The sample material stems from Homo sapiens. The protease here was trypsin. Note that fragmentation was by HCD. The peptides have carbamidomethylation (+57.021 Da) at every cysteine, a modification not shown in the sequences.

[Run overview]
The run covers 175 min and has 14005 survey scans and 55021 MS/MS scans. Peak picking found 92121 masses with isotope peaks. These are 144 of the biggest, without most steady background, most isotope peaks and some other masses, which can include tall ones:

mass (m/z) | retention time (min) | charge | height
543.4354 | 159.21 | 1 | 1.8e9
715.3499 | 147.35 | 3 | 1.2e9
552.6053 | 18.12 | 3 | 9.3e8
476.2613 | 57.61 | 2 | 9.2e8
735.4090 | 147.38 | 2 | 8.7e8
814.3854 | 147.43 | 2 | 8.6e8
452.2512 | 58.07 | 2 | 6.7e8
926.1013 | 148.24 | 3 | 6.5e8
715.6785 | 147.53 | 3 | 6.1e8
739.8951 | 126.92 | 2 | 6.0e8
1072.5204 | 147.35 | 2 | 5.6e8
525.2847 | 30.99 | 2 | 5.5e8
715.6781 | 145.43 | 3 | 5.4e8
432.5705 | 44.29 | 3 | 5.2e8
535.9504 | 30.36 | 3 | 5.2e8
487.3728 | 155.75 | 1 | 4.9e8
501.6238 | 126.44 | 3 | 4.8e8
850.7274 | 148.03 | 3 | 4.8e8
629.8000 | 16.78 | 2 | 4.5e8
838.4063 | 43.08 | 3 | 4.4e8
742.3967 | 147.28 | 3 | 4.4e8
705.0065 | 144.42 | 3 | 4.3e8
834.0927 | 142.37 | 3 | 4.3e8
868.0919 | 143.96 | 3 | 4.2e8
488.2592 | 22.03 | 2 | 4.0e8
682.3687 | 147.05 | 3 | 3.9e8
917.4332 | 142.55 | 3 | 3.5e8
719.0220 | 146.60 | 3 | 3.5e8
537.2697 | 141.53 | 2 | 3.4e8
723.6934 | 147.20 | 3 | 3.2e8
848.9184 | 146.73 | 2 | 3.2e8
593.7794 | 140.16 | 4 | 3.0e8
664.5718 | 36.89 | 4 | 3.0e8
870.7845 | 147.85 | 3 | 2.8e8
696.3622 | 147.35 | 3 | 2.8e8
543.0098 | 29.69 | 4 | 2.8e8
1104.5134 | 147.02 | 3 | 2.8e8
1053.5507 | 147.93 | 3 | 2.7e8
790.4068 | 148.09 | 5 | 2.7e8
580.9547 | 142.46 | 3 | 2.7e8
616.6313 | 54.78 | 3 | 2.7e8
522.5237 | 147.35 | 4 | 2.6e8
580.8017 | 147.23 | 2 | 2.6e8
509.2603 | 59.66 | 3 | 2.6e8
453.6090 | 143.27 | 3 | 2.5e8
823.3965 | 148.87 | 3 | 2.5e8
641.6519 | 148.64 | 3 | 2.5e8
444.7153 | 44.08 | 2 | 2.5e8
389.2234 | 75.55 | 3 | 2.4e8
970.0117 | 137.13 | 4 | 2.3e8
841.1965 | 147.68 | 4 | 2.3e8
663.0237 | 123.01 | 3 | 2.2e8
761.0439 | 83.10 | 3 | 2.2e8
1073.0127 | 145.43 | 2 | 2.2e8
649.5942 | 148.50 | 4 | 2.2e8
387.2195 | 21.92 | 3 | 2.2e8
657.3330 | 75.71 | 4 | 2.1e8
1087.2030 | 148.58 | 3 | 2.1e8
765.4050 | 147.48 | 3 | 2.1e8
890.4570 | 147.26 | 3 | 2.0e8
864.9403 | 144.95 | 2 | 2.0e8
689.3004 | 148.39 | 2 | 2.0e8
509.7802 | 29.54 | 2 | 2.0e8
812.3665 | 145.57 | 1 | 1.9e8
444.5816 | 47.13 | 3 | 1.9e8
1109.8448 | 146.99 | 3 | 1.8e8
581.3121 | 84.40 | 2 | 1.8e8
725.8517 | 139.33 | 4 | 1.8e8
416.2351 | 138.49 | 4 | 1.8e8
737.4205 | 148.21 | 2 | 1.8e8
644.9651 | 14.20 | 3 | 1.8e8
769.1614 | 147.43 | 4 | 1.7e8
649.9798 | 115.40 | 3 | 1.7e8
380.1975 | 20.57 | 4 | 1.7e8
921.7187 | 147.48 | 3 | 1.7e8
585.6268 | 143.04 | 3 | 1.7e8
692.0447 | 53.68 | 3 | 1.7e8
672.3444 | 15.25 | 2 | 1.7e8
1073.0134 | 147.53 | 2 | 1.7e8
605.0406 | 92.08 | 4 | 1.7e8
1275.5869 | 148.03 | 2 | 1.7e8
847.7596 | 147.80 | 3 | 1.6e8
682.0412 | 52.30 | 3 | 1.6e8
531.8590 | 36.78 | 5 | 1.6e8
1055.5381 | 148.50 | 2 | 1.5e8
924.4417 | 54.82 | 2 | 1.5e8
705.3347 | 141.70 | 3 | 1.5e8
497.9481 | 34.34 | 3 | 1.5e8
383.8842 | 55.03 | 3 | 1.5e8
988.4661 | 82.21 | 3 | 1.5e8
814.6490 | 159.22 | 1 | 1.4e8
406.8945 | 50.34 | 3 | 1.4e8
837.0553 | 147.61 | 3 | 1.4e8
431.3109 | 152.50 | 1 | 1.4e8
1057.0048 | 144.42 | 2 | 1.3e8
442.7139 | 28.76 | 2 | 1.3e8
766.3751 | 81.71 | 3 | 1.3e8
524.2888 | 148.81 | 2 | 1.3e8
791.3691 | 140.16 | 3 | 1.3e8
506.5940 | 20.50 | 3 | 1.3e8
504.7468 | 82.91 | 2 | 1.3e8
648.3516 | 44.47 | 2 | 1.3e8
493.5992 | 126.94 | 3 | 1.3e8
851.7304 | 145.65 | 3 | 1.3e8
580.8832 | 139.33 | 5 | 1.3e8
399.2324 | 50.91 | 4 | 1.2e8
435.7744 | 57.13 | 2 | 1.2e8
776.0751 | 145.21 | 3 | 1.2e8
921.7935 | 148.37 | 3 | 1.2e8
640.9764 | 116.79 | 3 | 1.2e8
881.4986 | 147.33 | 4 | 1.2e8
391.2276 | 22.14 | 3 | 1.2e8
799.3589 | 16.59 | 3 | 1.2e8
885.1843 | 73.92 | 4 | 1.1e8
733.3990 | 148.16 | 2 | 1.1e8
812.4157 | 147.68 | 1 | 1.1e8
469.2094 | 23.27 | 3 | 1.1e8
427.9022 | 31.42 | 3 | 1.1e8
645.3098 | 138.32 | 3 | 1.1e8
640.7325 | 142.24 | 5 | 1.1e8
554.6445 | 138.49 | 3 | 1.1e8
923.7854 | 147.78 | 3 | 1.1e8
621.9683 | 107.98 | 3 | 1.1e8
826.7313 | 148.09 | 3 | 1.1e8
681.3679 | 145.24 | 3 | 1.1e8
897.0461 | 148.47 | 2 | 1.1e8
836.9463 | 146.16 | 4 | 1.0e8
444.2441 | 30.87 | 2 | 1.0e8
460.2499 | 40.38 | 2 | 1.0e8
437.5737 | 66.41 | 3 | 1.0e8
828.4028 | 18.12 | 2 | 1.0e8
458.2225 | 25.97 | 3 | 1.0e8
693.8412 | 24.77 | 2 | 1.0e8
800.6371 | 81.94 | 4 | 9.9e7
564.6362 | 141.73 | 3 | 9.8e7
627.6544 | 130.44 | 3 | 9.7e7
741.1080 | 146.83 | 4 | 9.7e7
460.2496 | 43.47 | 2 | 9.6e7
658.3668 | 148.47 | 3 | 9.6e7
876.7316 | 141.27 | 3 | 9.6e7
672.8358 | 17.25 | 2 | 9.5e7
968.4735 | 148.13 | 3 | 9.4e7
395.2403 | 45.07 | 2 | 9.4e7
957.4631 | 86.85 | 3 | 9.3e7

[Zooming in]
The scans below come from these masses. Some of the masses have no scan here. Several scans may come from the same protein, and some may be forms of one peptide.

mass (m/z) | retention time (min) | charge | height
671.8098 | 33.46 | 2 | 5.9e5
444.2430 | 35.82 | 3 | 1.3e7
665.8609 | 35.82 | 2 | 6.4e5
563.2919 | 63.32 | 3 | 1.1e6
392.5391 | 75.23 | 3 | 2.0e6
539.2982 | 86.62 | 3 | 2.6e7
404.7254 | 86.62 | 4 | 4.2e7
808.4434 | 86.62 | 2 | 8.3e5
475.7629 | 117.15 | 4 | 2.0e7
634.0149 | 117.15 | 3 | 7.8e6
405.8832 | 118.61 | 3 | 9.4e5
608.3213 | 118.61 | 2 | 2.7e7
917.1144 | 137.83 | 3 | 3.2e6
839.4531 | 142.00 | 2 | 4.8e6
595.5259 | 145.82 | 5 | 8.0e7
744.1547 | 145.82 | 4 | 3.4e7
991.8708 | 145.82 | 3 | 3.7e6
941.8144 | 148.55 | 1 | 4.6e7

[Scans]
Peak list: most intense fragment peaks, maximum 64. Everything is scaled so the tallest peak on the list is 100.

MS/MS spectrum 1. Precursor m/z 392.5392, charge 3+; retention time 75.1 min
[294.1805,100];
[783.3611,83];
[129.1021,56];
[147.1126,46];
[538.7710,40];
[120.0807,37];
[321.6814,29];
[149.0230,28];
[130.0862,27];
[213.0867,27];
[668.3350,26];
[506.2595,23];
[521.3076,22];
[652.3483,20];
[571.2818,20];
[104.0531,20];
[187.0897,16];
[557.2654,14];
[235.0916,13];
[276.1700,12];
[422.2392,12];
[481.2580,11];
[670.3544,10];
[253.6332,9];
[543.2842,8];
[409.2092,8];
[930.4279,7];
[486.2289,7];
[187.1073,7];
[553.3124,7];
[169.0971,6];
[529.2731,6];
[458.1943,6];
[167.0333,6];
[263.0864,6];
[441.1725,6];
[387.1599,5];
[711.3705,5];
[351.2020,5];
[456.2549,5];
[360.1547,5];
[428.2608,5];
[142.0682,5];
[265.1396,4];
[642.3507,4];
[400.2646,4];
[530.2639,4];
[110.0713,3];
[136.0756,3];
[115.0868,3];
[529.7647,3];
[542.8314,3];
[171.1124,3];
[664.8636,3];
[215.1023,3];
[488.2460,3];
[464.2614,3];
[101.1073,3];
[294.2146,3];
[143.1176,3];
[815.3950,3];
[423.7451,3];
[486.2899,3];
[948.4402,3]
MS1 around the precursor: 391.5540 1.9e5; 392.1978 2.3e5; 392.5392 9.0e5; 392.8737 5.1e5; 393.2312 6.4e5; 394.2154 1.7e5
Fragment matches: y1+ (147.1126), y2+ (294.1805), y3+ (409.2092), y4+ (506.2595), y4++ (253.6332), y7++ (423.7451), y8++ (481.2580), y9++ (538.7710), b2+ (215.1023), b4+ (486.2289), b5+ (557.2654), b6+ (670.3544), y1-H2O+ (129.1021), y1-NH3+ (130.0862), y2-H2O+ (276.1700), y4-H2O+ (488.2460), y9-H2O++ (529.7647), a2+ (187.1073), a5+ (529.2731), int. PD (213.0867), int. PDF (360.1547), int. DDR (387.1599), int. DRAL (456.2549), immonium K (101.1073), immonium F (120.0807), y9-H2O++ M+1 (530.2639)
Best candidate: VDDRALPDFK (99%)

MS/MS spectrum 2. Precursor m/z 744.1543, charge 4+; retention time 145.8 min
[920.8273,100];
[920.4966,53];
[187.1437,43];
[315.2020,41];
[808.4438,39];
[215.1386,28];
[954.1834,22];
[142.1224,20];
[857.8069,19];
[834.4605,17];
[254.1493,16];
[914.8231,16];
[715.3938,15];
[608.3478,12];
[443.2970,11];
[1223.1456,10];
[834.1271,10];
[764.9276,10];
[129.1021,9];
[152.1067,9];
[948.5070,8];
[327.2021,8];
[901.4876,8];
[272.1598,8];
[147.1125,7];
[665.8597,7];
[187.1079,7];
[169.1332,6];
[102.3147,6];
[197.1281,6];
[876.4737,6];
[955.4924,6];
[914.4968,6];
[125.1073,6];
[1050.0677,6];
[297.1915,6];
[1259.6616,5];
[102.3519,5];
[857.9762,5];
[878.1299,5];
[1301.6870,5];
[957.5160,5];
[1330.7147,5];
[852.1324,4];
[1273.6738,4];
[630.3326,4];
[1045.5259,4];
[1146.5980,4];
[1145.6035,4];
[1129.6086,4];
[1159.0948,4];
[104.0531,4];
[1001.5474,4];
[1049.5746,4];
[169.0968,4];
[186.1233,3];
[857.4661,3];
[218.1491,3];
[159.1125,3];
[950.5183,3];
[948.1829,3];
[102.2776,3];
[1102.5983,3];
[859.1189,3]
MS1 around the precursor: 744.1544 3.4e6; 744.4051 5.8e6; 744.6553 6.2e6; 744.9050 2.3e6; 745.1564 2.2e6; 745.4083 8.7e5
Fragment matches: y1+ (147.1125), y2+ (218.1491), y3+ (315.2020), y4+ (443.2970), y8+ (1001.5474), y9+ (1102.5983), y10++ (608.3478), y11+ (1330.7147), y11++ (665.8597), y12++ (715.3938), y13++ (764.9276), y14++ (808.4438), y15++ (857.9762), y17++ (950.5183), y19++ (1049.5746), y22+++ (834.1271), y23+++ (857.8069), y24+++ (901.4876), y25+++ (920.4966), y26+++ (954.1834), b2+ (215.1386), b3+ (272.1598), b8+ (876.4737), b11+ (1145.6035), b12+ (1259.6616), b12++ (630.3326), y1-H2O+ (129.1021), y3-H2O+ (297.1915), b2-H2O+ (197.1281), b3-H2O+ (254.1493), a2+ (187.1437), int. VS-CO (159.1125), int. PA (169.0968), int. VS (187.1079), immonium M (104.0531), y22+++ M+1 (834.4605), y25+++ M+1 (920.8273), y19++ M+1 (1050.0677), b11+ M+1 (1146.5980)
Best candidate: LTGMAFRVPTANVSVVDLTCRLEKPAK (99%)

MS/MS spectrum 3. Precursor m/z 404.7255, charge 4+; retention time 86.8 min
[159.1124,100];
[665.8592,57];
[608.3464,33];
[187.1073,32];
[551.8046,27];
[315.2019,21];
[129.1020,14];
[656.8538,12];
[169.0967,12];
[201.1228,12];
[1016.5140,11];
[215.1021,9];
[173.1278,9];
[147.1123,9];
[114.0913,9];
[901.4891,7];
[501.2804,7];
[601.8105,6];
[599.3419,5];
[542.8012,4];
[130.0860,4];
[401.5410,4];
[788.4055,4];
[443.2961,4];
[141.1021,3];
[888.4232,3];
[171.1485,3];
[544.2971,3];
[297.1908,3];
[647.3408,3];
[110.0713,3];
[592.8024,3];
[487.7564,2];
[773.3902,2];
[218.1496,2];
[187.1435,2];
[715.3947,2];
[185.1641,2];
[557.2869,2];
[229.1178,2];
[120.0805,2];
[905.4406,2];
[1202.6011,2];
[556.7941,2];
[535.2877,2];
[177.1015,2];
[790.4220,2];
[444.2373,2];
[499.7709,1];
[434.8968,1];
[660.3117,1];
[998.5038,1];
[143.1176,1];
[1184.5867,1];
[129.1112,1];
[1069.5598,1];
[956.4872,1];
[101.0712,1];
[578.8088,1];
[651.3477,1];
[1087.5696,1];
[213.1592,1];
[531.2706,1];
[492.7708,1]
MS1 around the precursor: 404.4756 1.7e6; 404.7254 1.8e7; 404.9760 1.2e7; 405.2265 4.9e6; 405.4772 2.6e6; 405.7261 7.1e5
Against scan 2, the neutral mass is about 1357.72 Da lighter. The peaks in common include scan 2's y1+, y2+, y3+, y4+, y10++, y11++ and y12++.
Fragment matches: y1+ (147.1123), y2+ (218.1496), y3+ (315.2019), y4+ (443.2961), y8++ (501.2804), y9++ (551.8046), y10++ (608.3464), y11++ (665.8592), y11+++ (444.2373), y12++ (715.3947), b2+ (187.1073), b11++ (651.3477), y1-H2O+ (129.1020), y1-NH3+ (130.0860), y2-NH3+ (201.1228), y3-H2O+ (297.1908), y8-NH3++ (492.7708), y9-H2O++ (542.8012), y10-H2O++ (599.3419), y11-H2O++ (656.8538), b2-H2O+ (169.0967), a2+ (159.1124), int. VD (215.1021), int. DL (229.1178), int. LTCR (531.2706)
Best candidate: SVVDLTCRLEKPAK (99%)

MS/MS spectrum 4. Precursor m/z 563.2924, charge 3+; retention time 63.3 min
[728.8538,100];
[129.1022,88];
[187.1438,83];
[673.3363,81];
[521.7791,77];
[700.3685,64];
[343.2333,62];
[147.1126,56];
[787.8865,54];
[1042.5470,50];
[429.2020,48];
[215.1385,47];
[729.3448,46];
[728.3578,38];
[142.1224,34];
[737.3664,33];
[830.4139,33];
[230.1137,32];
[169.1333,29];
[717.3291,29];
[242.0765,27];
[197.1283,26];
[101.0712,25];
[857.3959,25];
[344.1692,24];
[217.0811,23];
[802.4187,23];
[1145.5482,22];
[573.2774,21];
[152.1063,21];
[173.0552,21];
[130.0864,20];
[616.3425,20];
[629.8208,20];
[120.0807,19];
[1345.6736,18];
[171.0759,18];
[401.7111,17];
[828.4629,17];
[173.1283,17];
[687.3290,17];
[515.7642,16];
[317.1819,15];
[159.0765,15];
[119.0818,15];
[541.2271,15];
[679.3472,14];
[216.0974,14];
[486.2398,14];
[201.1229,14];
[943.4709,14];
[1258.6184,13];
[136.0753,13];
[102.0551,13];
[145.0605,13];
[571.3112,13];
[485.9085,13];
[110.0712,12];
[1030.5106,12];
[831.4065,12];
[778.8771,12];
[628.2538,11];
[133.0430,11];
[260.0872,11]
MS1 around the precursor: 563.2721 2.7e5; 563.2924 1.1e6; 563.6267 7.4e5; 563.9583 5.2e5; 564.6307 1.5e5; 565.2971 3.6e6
Fragment matches: y1+ (147.1126), y3+ (343.2333), y6+ (700.3685), y7+ (828.4629), y9++ (515.7642), y10+ (1145.5482), y10++ (573.2774), y11++ (629.8208), y12+ (1345.6736), y12++ (673.3363), y13++ (737.3664), y14++ (787.8865), b2+ (215.1385), y1-H2O+ (129.1022), y1-NH3+ (130.0864), y13-NH3++ (728.8538), y14-H2O++ (778.8771), b2-H2O+ (197.1283), b9-NH3++ (486.2398), a2+ (187.1438), int. SL-CO (173.1283), int. SL (201.1229), int. QS (216.0974), int. TQ (230.1137), immonium Q (101.0712), immonium E (102.0551)
Best candidate: LTQSLDSDKPMEPVK (99%)

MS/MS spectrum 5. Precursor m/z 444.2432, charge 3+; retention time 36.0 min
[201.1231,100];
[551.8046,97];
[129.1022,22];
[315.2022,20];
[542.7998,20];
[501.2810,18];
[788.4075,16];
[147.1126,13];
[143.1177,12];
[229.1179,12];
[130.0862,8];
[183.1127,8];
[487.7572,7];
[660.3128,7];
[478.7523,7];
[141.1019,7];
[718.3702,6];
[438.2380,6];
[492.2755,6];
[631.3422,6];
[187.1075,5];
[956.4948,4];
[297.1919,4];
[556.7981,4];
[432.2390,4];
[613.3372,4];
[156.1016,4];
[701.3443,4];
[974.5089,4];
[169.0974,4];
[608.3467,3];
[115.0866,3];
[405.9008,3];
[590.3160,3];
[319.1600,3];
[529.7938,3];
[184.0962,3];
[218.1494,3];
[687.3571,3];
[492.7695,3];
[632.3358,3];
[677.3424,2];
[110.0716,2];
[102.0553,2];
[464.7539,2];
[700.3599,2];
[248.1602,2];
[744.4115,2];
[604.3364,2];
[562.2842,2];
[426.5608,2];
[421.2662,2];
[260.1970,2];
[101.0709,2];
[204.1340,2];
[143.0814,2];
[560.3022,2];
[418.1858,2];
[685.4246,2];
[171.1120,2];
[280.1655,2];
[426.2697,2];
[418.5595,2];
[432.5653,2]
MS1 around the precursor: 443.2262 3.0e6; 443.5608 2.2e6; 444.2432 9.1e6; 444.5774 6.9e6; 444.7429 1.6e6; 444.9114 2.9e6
Against scan 3, this peptide measures about 285.17 Da lighter. Shared peaks include that scan's y1+, y2+, y3+, y8++, y9++ and y10++.
Fragment matches: y1+ (147.1126), y2+ (218.1494), y3+ (315.2022), y6+ (685.4246), y7++ (421.2662), y8++ (501.2810), y9++ (551.8046), y10++ (608.3467), y10+++ (405.9008), b2+ (229.1179), y1-H2O+ (129.1022), y1-NH3+ (130.0862), y3-H2O+ (297.1919), y4-NH3+ (426.2697), y8-H2O++ (492.2755), y8-NH3++ (492.7695), y9-H2O++ (542.7998), a2+ (201.1231), prec-H2O+++ (438.2380), int. PA-CO (141.1019), int. PA (169.0974), int. TCR (418.1858), immonium E (102.0553)
Best candidate: DLTCRLEKPAK (99%)

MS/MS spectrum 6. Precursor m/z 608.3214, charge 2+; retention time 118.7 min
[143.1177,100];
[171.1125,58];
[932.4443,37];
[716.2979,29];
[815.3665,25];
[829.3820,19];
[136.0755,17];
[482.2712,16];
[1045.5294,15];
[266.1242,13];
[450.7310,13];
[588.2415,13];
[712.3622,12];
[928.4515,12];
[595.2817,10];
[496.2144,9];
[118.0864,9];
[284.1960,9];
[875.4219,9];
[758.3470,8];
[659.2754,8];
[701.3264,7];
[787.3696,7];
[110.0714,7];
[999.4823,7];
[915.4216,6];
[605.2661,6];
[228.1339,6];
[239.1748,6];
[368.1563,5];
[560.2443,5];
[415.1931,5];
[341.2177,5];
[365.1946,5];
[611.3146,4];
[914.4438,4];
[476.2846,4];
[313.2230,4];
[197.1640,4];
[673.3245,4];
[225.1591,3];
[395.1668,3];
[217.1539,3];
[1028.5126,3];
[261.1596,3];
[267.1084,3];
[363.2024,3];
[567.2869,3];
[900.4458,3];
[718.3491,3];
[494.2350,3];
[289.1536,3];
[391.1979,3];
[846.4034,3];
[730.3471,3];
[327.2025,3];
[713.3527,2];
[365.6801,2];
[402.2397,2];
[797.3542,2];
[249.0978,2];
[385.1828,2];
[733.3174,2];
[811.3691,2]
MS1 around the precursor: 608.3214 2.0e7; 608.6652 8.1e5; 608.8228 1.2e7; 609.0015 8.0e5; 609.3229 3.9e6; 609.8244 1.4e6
Fragment matches: y1+ (118.0864), y2+ (217.1539), y4+ (482.2712), y5+ (611.3146), y6+ (712.3622), y7+ (875.4219), y8+ (932.4443), y9+ (1045.5294), b2+ (171.1125), b3+ (284.1960), b4+ (341.2177), b9+ (999.4823), y3-H2O+ (327.2025), y8-NH3+ (915.4216), a2+ (143.1177), a4+ (313.2230), int. QV (228.1339), int. EH-H2O (249.0978), int. HQ (266.1242), int. EH (267.1084), int. HQV (365.1946), int. TEH (368.1563), int. EHQ (395.1668), int. EHQV (494.2350), int. TEHQ (496.2144), immonium H (110.0714), immonium Y (136.0755)
Best candidate: GILGYTEHQVV (99%)

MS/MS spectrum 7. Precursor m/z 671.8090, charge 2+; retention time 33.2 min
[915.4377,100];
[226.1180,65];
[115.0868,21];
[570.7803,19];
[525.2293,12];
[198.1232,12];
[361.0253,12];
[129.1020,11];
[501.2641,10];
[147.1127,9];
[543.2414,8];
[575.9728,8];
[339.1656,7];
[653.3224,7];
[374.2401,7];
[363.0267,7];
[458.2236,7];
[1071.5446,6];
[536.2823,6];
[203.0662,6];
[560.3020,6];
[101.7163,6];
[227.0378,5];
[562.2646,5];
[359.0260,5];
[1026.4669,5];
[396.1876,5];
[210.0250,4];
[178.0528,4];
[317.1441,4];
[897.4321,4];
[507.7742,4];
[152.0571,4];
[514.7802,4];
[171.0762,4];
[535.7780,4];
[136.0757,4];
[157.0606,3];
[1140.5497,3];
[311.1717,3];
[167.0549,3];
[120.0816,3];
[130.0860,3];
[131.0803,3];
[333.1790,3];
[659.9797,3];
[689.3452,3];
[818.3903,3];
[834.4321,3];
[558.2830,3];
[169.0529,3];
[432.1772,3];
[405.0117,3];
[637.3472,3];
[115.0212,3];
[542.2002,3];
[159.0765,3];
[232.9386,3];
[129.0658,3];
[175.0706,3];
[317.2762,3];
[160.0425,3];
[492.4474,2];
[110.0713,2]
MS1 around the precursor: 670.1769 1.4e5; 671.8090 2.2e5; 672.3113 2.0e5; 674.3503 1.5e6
Fragment matches: y1+ (147.1127), y4+ (374.2401), y6+ (560.3020), y7+ (689.3452), y8+ (818.3903), y9+ (915.4377), y9++ (458.2236), y11+ (1140.5497), y11++ (570.7803), b2+ (203.0662), b5+ (525.2293), y1-H2O+ (129.1020), y1-NH3+ (130.0860), y9-H2O+ (897.4321), y10-NH3+ (1026.4669), y11-NH3++ (562.2646), a2+ (175.0706)
Best candidate: SDPQPEEADGGLK (99%)

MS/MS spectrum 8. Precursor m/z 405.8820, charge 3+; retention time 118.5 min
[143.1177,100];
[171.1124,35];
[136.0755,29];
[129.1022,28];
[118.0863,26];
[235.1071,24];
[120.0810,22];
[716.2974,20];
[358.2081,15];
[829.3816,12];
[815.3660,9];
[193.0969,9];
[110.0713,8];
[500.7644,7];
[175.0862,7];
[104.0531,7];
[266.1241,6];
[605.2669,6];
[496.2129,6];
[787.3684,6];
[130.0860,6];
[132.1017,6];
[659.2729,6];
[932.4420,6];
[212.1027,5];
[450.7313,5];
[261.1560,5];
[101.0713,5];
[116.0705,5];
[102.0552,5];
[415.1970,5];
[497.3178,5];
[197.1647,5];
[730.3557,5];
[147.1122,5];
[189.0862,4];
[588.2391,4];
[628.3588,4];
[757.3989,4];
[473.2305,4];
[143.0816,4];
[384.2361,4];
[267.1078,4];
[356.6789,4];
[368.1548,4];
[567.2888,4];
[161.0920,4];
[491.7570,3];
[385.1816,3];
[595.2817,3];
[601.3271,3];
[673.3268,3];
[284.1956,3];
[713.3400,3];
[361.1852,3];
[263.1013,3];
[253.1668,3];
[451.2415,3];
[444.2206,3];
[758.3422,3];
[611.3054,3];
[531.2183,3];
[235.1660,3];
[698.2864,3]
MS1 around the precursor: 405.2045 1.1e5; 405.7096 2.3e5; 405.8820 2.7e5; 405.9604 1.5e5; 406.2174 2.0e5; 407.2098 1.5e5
Same neutral mass as scan 6, at another charge and at about the same time. Recurring here: scan 6's b2+, b3+, y1+, y5+ and y8+.
Fragment matches: y1+ (118.0863), y5+ (611.3054), y6++ (356.6789), y8+ (932.4420), b2+ (171.1124), b3+ (284.1956), a2+ (143.1177), int. TEH (368.1548), int. TEHQ (496.2129), int. YTEH (531.2183), immonium Q (101.0713), immonium E (102.0552), immonium H (110.0713), immonium Y (136.0755)
Best candidate: GILGYTEHQVV (95%)

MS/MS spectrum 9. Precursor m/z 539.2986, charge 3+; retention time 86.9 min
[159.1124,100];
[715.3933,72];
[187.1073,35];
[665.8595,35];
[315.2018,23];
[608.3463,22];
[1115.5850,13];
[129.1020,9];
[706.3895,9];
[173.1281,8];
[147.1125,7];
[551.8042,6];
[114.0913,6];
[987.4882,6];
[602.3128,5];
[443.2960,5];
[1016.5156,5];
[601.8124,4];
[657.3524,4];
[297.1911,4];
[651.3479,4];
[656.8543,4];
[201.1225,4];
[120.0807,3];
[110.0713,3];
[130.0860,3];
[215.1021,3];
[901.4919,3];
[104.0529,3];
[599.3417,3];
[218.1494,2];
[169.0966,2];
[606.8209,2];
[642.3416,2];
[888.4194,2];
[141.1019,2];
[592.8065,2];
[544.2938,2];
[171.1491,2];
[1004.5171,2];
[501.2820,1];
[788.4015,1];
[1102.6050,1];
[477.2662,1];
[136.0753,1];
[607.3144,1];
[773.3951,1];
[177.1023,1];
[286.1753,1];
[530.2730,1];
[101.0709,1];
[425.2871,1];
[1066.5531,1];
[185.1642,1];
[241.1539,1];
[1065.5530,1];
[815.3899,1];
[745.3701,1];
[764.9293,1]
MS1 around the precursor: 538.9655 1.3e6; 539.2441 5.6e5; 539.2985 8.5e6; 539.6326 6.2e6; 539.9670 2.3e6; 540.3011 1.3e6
Same neutral mass as scan 3, in a different charge state and at about the same time. Recurring here: that scan's y2+, y3+, y4+, y8++, y9++, y10++, y11++ and y12++.
Fragment matches: y1+ (147.1125), y2+ (218.1494), y3+ (315.2018), y4+ (443.2960), y8++ (501.2820), y9+ (1102.6050), y9++ (551.8042), y10++ (608.3463), y11++ (665.8595), y12++ (715.3933), y12+++ (477.2662), y13++ (764.9293), b2+ (187.1073), b3+ (286.1753), b11++ (651.3479), y1-H2O+ (129.1020), y1-NH3+ (130.0860), y2-NH3+ (201.1225), y3-H2O+ (297.1911), y4-H2O+ (425.2871), y10-H2O++ (599.3417), y11-H2O++ (656.8543), y11-NH3++ (657.3524), y12-H2O++ (706.3895), b2-H2O+ (169.0966), b11-H2O++ (642.3416), a2+ (159.1124), int. VD (215.1021)
Best candidate: SVVDLTCRLEKPAK (99%)

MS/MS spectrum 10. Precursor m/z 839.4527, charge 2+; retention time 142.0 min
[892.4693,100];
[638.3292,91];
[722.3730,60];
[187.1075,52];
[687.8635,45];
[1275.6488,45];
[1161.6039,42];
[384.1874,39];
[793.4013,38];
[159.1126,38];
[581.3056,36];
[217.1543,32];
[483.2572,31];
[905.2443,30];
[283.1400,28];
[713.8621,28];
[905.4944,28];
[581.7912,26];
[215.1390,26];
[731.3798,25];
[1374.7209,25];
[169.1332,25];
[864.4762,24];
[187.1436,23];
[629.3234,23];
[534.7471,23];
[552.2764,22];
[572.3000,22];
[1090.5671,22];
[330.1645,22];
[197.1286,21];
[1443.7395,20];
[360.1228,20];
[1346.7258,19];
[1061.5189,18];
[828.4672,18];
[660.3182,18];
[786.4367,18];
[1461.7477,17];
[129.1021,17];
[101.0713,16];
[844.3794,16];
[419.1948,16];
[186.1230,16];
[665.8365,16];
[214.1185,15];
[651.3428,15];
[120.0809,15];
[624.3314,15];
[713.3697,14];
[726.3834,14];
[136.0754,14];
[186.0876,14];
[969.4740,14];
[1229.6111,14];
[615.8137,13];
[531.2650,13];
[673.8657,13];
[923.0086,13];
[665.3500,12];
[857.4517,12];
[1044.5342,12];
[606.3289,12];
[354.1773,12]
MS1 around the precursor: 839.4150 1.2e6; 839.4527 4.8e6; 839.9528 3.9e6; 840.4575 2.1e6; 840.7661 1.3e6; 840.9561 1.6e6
Fragment matches: y2+ (217.1543), y8+ (786.4367), b2+ (215.1390), b4+ (419.1948), b7+ (793.4013), b8+ (892.4693), b10+ (1090.5671), b11+ (1161.6039), b11++ (581.3056), b12+ (1275.6488), b12++ (638.3292), b13+ (1374.7209), b13++ (687.8635), b14+ (1461.7477), b14++ (731.3798), b2-H2O+ (197.1286), b8-CH4SO+ (828.4672), b11-H2O++ (572.3000), b12-H2O++ (629.3234), b14-H2O+ (1443.7395), b14-H2O++ (722.3730), a2+ (187.1436), a8+ (864.4762), a13+ (1346.7258), int. VS-CO (159.1126), int. AN (186.0876), int. NV-CO (186.1230), int. VS (187.1075), int. NV (214.1185), int. PTAN (384.1874), int. PTANV (483.2572), immonium F (120.0809)
Best candidate: LTGM(ox)AFRVPTANVSVV (99%)

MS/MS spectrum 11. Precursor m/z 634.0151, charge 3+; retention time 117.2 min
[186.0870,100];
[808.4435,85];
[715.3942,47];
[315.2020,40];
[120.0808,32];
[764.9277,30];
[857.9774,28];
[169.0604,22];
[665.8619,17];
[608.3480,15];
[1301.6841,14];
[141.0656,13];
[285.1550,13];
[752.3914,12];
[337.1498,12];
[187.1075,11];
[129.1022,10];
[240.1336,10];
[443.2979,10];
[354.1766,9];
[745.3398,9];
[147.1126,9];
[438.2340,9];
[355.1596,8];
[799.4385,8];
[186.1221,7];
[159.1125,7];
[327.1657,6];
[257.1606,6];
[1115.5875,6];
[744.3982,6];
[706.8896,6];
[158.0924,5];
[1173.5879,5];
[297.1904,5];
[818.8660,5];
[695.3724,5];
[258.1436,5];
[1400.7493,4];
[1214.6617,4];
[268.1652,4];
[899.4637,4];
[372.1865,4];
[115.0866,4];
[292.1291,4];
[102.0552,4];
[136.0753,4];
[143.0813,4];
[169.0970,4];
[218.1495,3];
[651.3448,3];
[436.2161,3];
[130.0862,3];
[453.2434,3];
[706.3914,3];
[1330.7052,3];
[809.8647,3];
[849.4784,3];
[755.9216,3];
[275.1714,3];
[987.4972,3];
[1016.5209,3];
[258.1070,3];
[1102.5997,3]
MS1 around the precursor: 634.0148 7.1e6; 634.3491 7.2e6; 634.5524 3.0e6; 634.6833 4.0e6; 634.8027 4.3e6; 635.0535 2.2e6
Against scan 9, this peptide measures about 284.15 Da heavier. The peaks in common include that scan's y2+, y3+, y4+, y9+, y10++, y11++, y12++ and y13++.
Fragment matches: y1+ (147.1126), y2+ (218.1495), y3+ (315.2020), y4+ (443.2979), y9+ (1102.5997), y10++ (608.3480), y11+ (1330.7052), y11++ (665.8619), y12++ (715.3942), y13++ (764.9277), y14++ (808.4435), y15++ (857.9774), b2+ (186.0870), b3+ (285.1550), b4+ (372.1865), y1-H2O+ (129.1022), y1-NH3+ (130.0862), y3-H2O+ (297.1904), y12-H2O++ (706.3914), y13-H2O++ (755.9216), y14-H2O++ (799.4385), b2-NH3+ (169.0604), b4-H2O+ (354.1766), b4-NH3+ (355.1596), b5-H2O+ (453.2434), a2+ (158.0924), a3+ (257.1606), int. VS-CO (159.1125), int. PA (169.0970), int. VS (187.1075), int. EK-H2O (240.1336), int. EK (258.1436), immonium E (102.0552)
Best candidate: ANVSVVDLTCRLEKPAK (99%)

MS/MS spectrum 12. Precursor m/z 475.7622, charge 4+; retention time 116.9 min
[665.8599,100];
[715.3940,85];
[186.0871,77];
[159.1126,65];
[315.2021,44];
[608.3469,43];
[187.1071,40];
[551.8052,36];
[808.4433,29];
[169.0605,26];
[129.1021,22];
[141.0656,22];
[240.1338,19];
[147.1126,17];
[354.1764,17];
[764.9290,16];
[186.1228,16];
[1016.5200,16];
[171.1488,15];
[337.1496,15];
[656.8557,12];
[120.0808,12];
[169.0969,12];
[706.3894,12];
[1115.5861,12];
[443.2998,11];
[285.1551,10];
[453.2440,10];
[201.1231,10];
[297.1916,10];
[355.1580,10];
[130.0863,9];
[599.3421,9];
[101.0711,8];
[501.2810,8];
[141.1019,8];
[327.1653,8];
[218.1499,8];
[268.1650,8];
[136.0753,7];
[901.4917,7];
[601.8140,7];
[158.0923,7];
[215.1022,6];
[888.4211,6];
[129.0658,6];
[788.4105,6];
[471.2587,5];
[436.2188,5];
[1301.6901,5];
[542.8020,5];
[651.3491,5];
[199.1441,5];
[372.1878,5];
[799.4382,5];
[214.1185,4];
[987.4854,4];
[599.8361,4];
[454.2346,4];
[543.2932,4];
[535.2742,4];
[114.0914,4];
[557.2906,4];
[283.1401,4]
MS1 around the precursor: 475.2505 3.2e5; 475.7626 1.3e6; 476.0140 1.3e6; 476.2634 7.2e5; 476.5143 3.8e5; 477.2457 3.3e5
The same neutral mass as scan 11, in a different charge state and at about the same time. Recurring here: scan 11's y2+, y3+, y4+, y10++, y11++, y12++, y13++ and y14++.
Fragment matches: y1+ (147.1126), y2+ (218.1499), y3+ (315.2021), y4+ (443.2998), y8++ (501.2810), y9++ (551.8052), y10++ (608.3469), y11++ (665.8599), y12++ (715.3940), y13++ (764.9290), y14++ (808.4433), b2+ (186.0871), b3+ (285.1551), b4+ (372.1878), b5+ (471.2587), y1-H2O+ (129.1021), y1-NH3+ (130.0863), y2-NH3+ (201.1231), y3-H2O+ (297.1916), y9-H2O++ (542.8020), y9-NH3++ (543.2932), y10-H2O++ (599.3421), y10-NH3++ (599.8361), y11-H2O++ (656.8557), y12-H2O++ (706.3894), y14-H2O++ (799.4382), b2-NH3+ (169.0605), b4-H2O+ (354.1764), b4-NH3+ (355.1580), b5-H2O+ (453.2440), a2+ (158.0923), int. PA-CO (141.1019), int. VS-CO (159.1126), int. PA (169.0969), int. VV-CO (171.1488), int. NV-CO (186.1228), int. VS (187.1071), int. VV (199.1441), int. NV (214.1185), int. VD (215.1022)
Best candidate: ANVSVVDLTCRLEKPAK (99%)

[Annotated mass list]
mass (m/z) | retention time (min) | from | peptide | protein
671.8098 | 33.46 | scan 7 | SDPQPEEADGGLK | CAPZA1
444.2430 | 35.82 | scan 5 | DLTCRLEKPAK | GAPDH
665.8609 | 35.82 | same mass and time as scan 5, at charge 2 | DLTCRLEKPAK | GAPDH
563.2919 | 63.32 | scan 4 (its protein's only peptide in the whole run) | LTQSLDSDKPMEPVK | RAPH1 (rests on one peptide)
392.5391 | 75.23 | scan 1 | VDDRALPDFK | HDHD2
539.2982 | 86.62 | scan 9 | SVVDLTCRLEKPAK | GAPDH
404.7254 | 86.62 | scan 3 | SVVDLTCRLEKPAK | GAPDH
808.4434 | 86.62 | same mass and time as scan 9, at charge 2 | SVVDLTCRLEKPAK | GAPDH
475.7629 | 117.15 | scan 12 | ANVSVVDLTCRLEKPAK | GAPDH
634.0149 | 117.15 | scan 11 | ANVSVVDLTCRLEKPAK | GAPDH
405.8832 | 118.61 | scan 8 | GILGYTEHQVV | GAPDH
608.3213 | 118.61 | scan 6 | GILGYTEHQVV | GAPDH
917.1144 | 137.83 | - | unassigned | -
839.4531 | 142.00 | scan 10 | LTGM(ox)AFRVPTANVSVV | GAPDH
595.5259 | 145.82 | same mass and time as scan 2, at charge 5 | LTGMAFRVPTANVSVVDLTCRLEKPAK | GAPDH
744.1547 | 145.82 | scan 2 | LTGMAFRVPTANVSVVDLTCRLEKPAK | GAPDH
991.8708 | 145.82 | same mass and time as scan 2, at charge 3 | LTGMAFRVPTANVSVVDLTCRLEKPAK | GAPDH
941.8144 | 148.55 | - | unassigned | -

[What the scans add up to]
- Scans 2, 3, 5, 6, 8, 9, 10, 11 and 12: 6 peptides of Glyceraldehyde-3-phosphate dehydrogenase (GAPDH, P04406). These scans cover residues 228-254 and 272-282 of its 335 residues.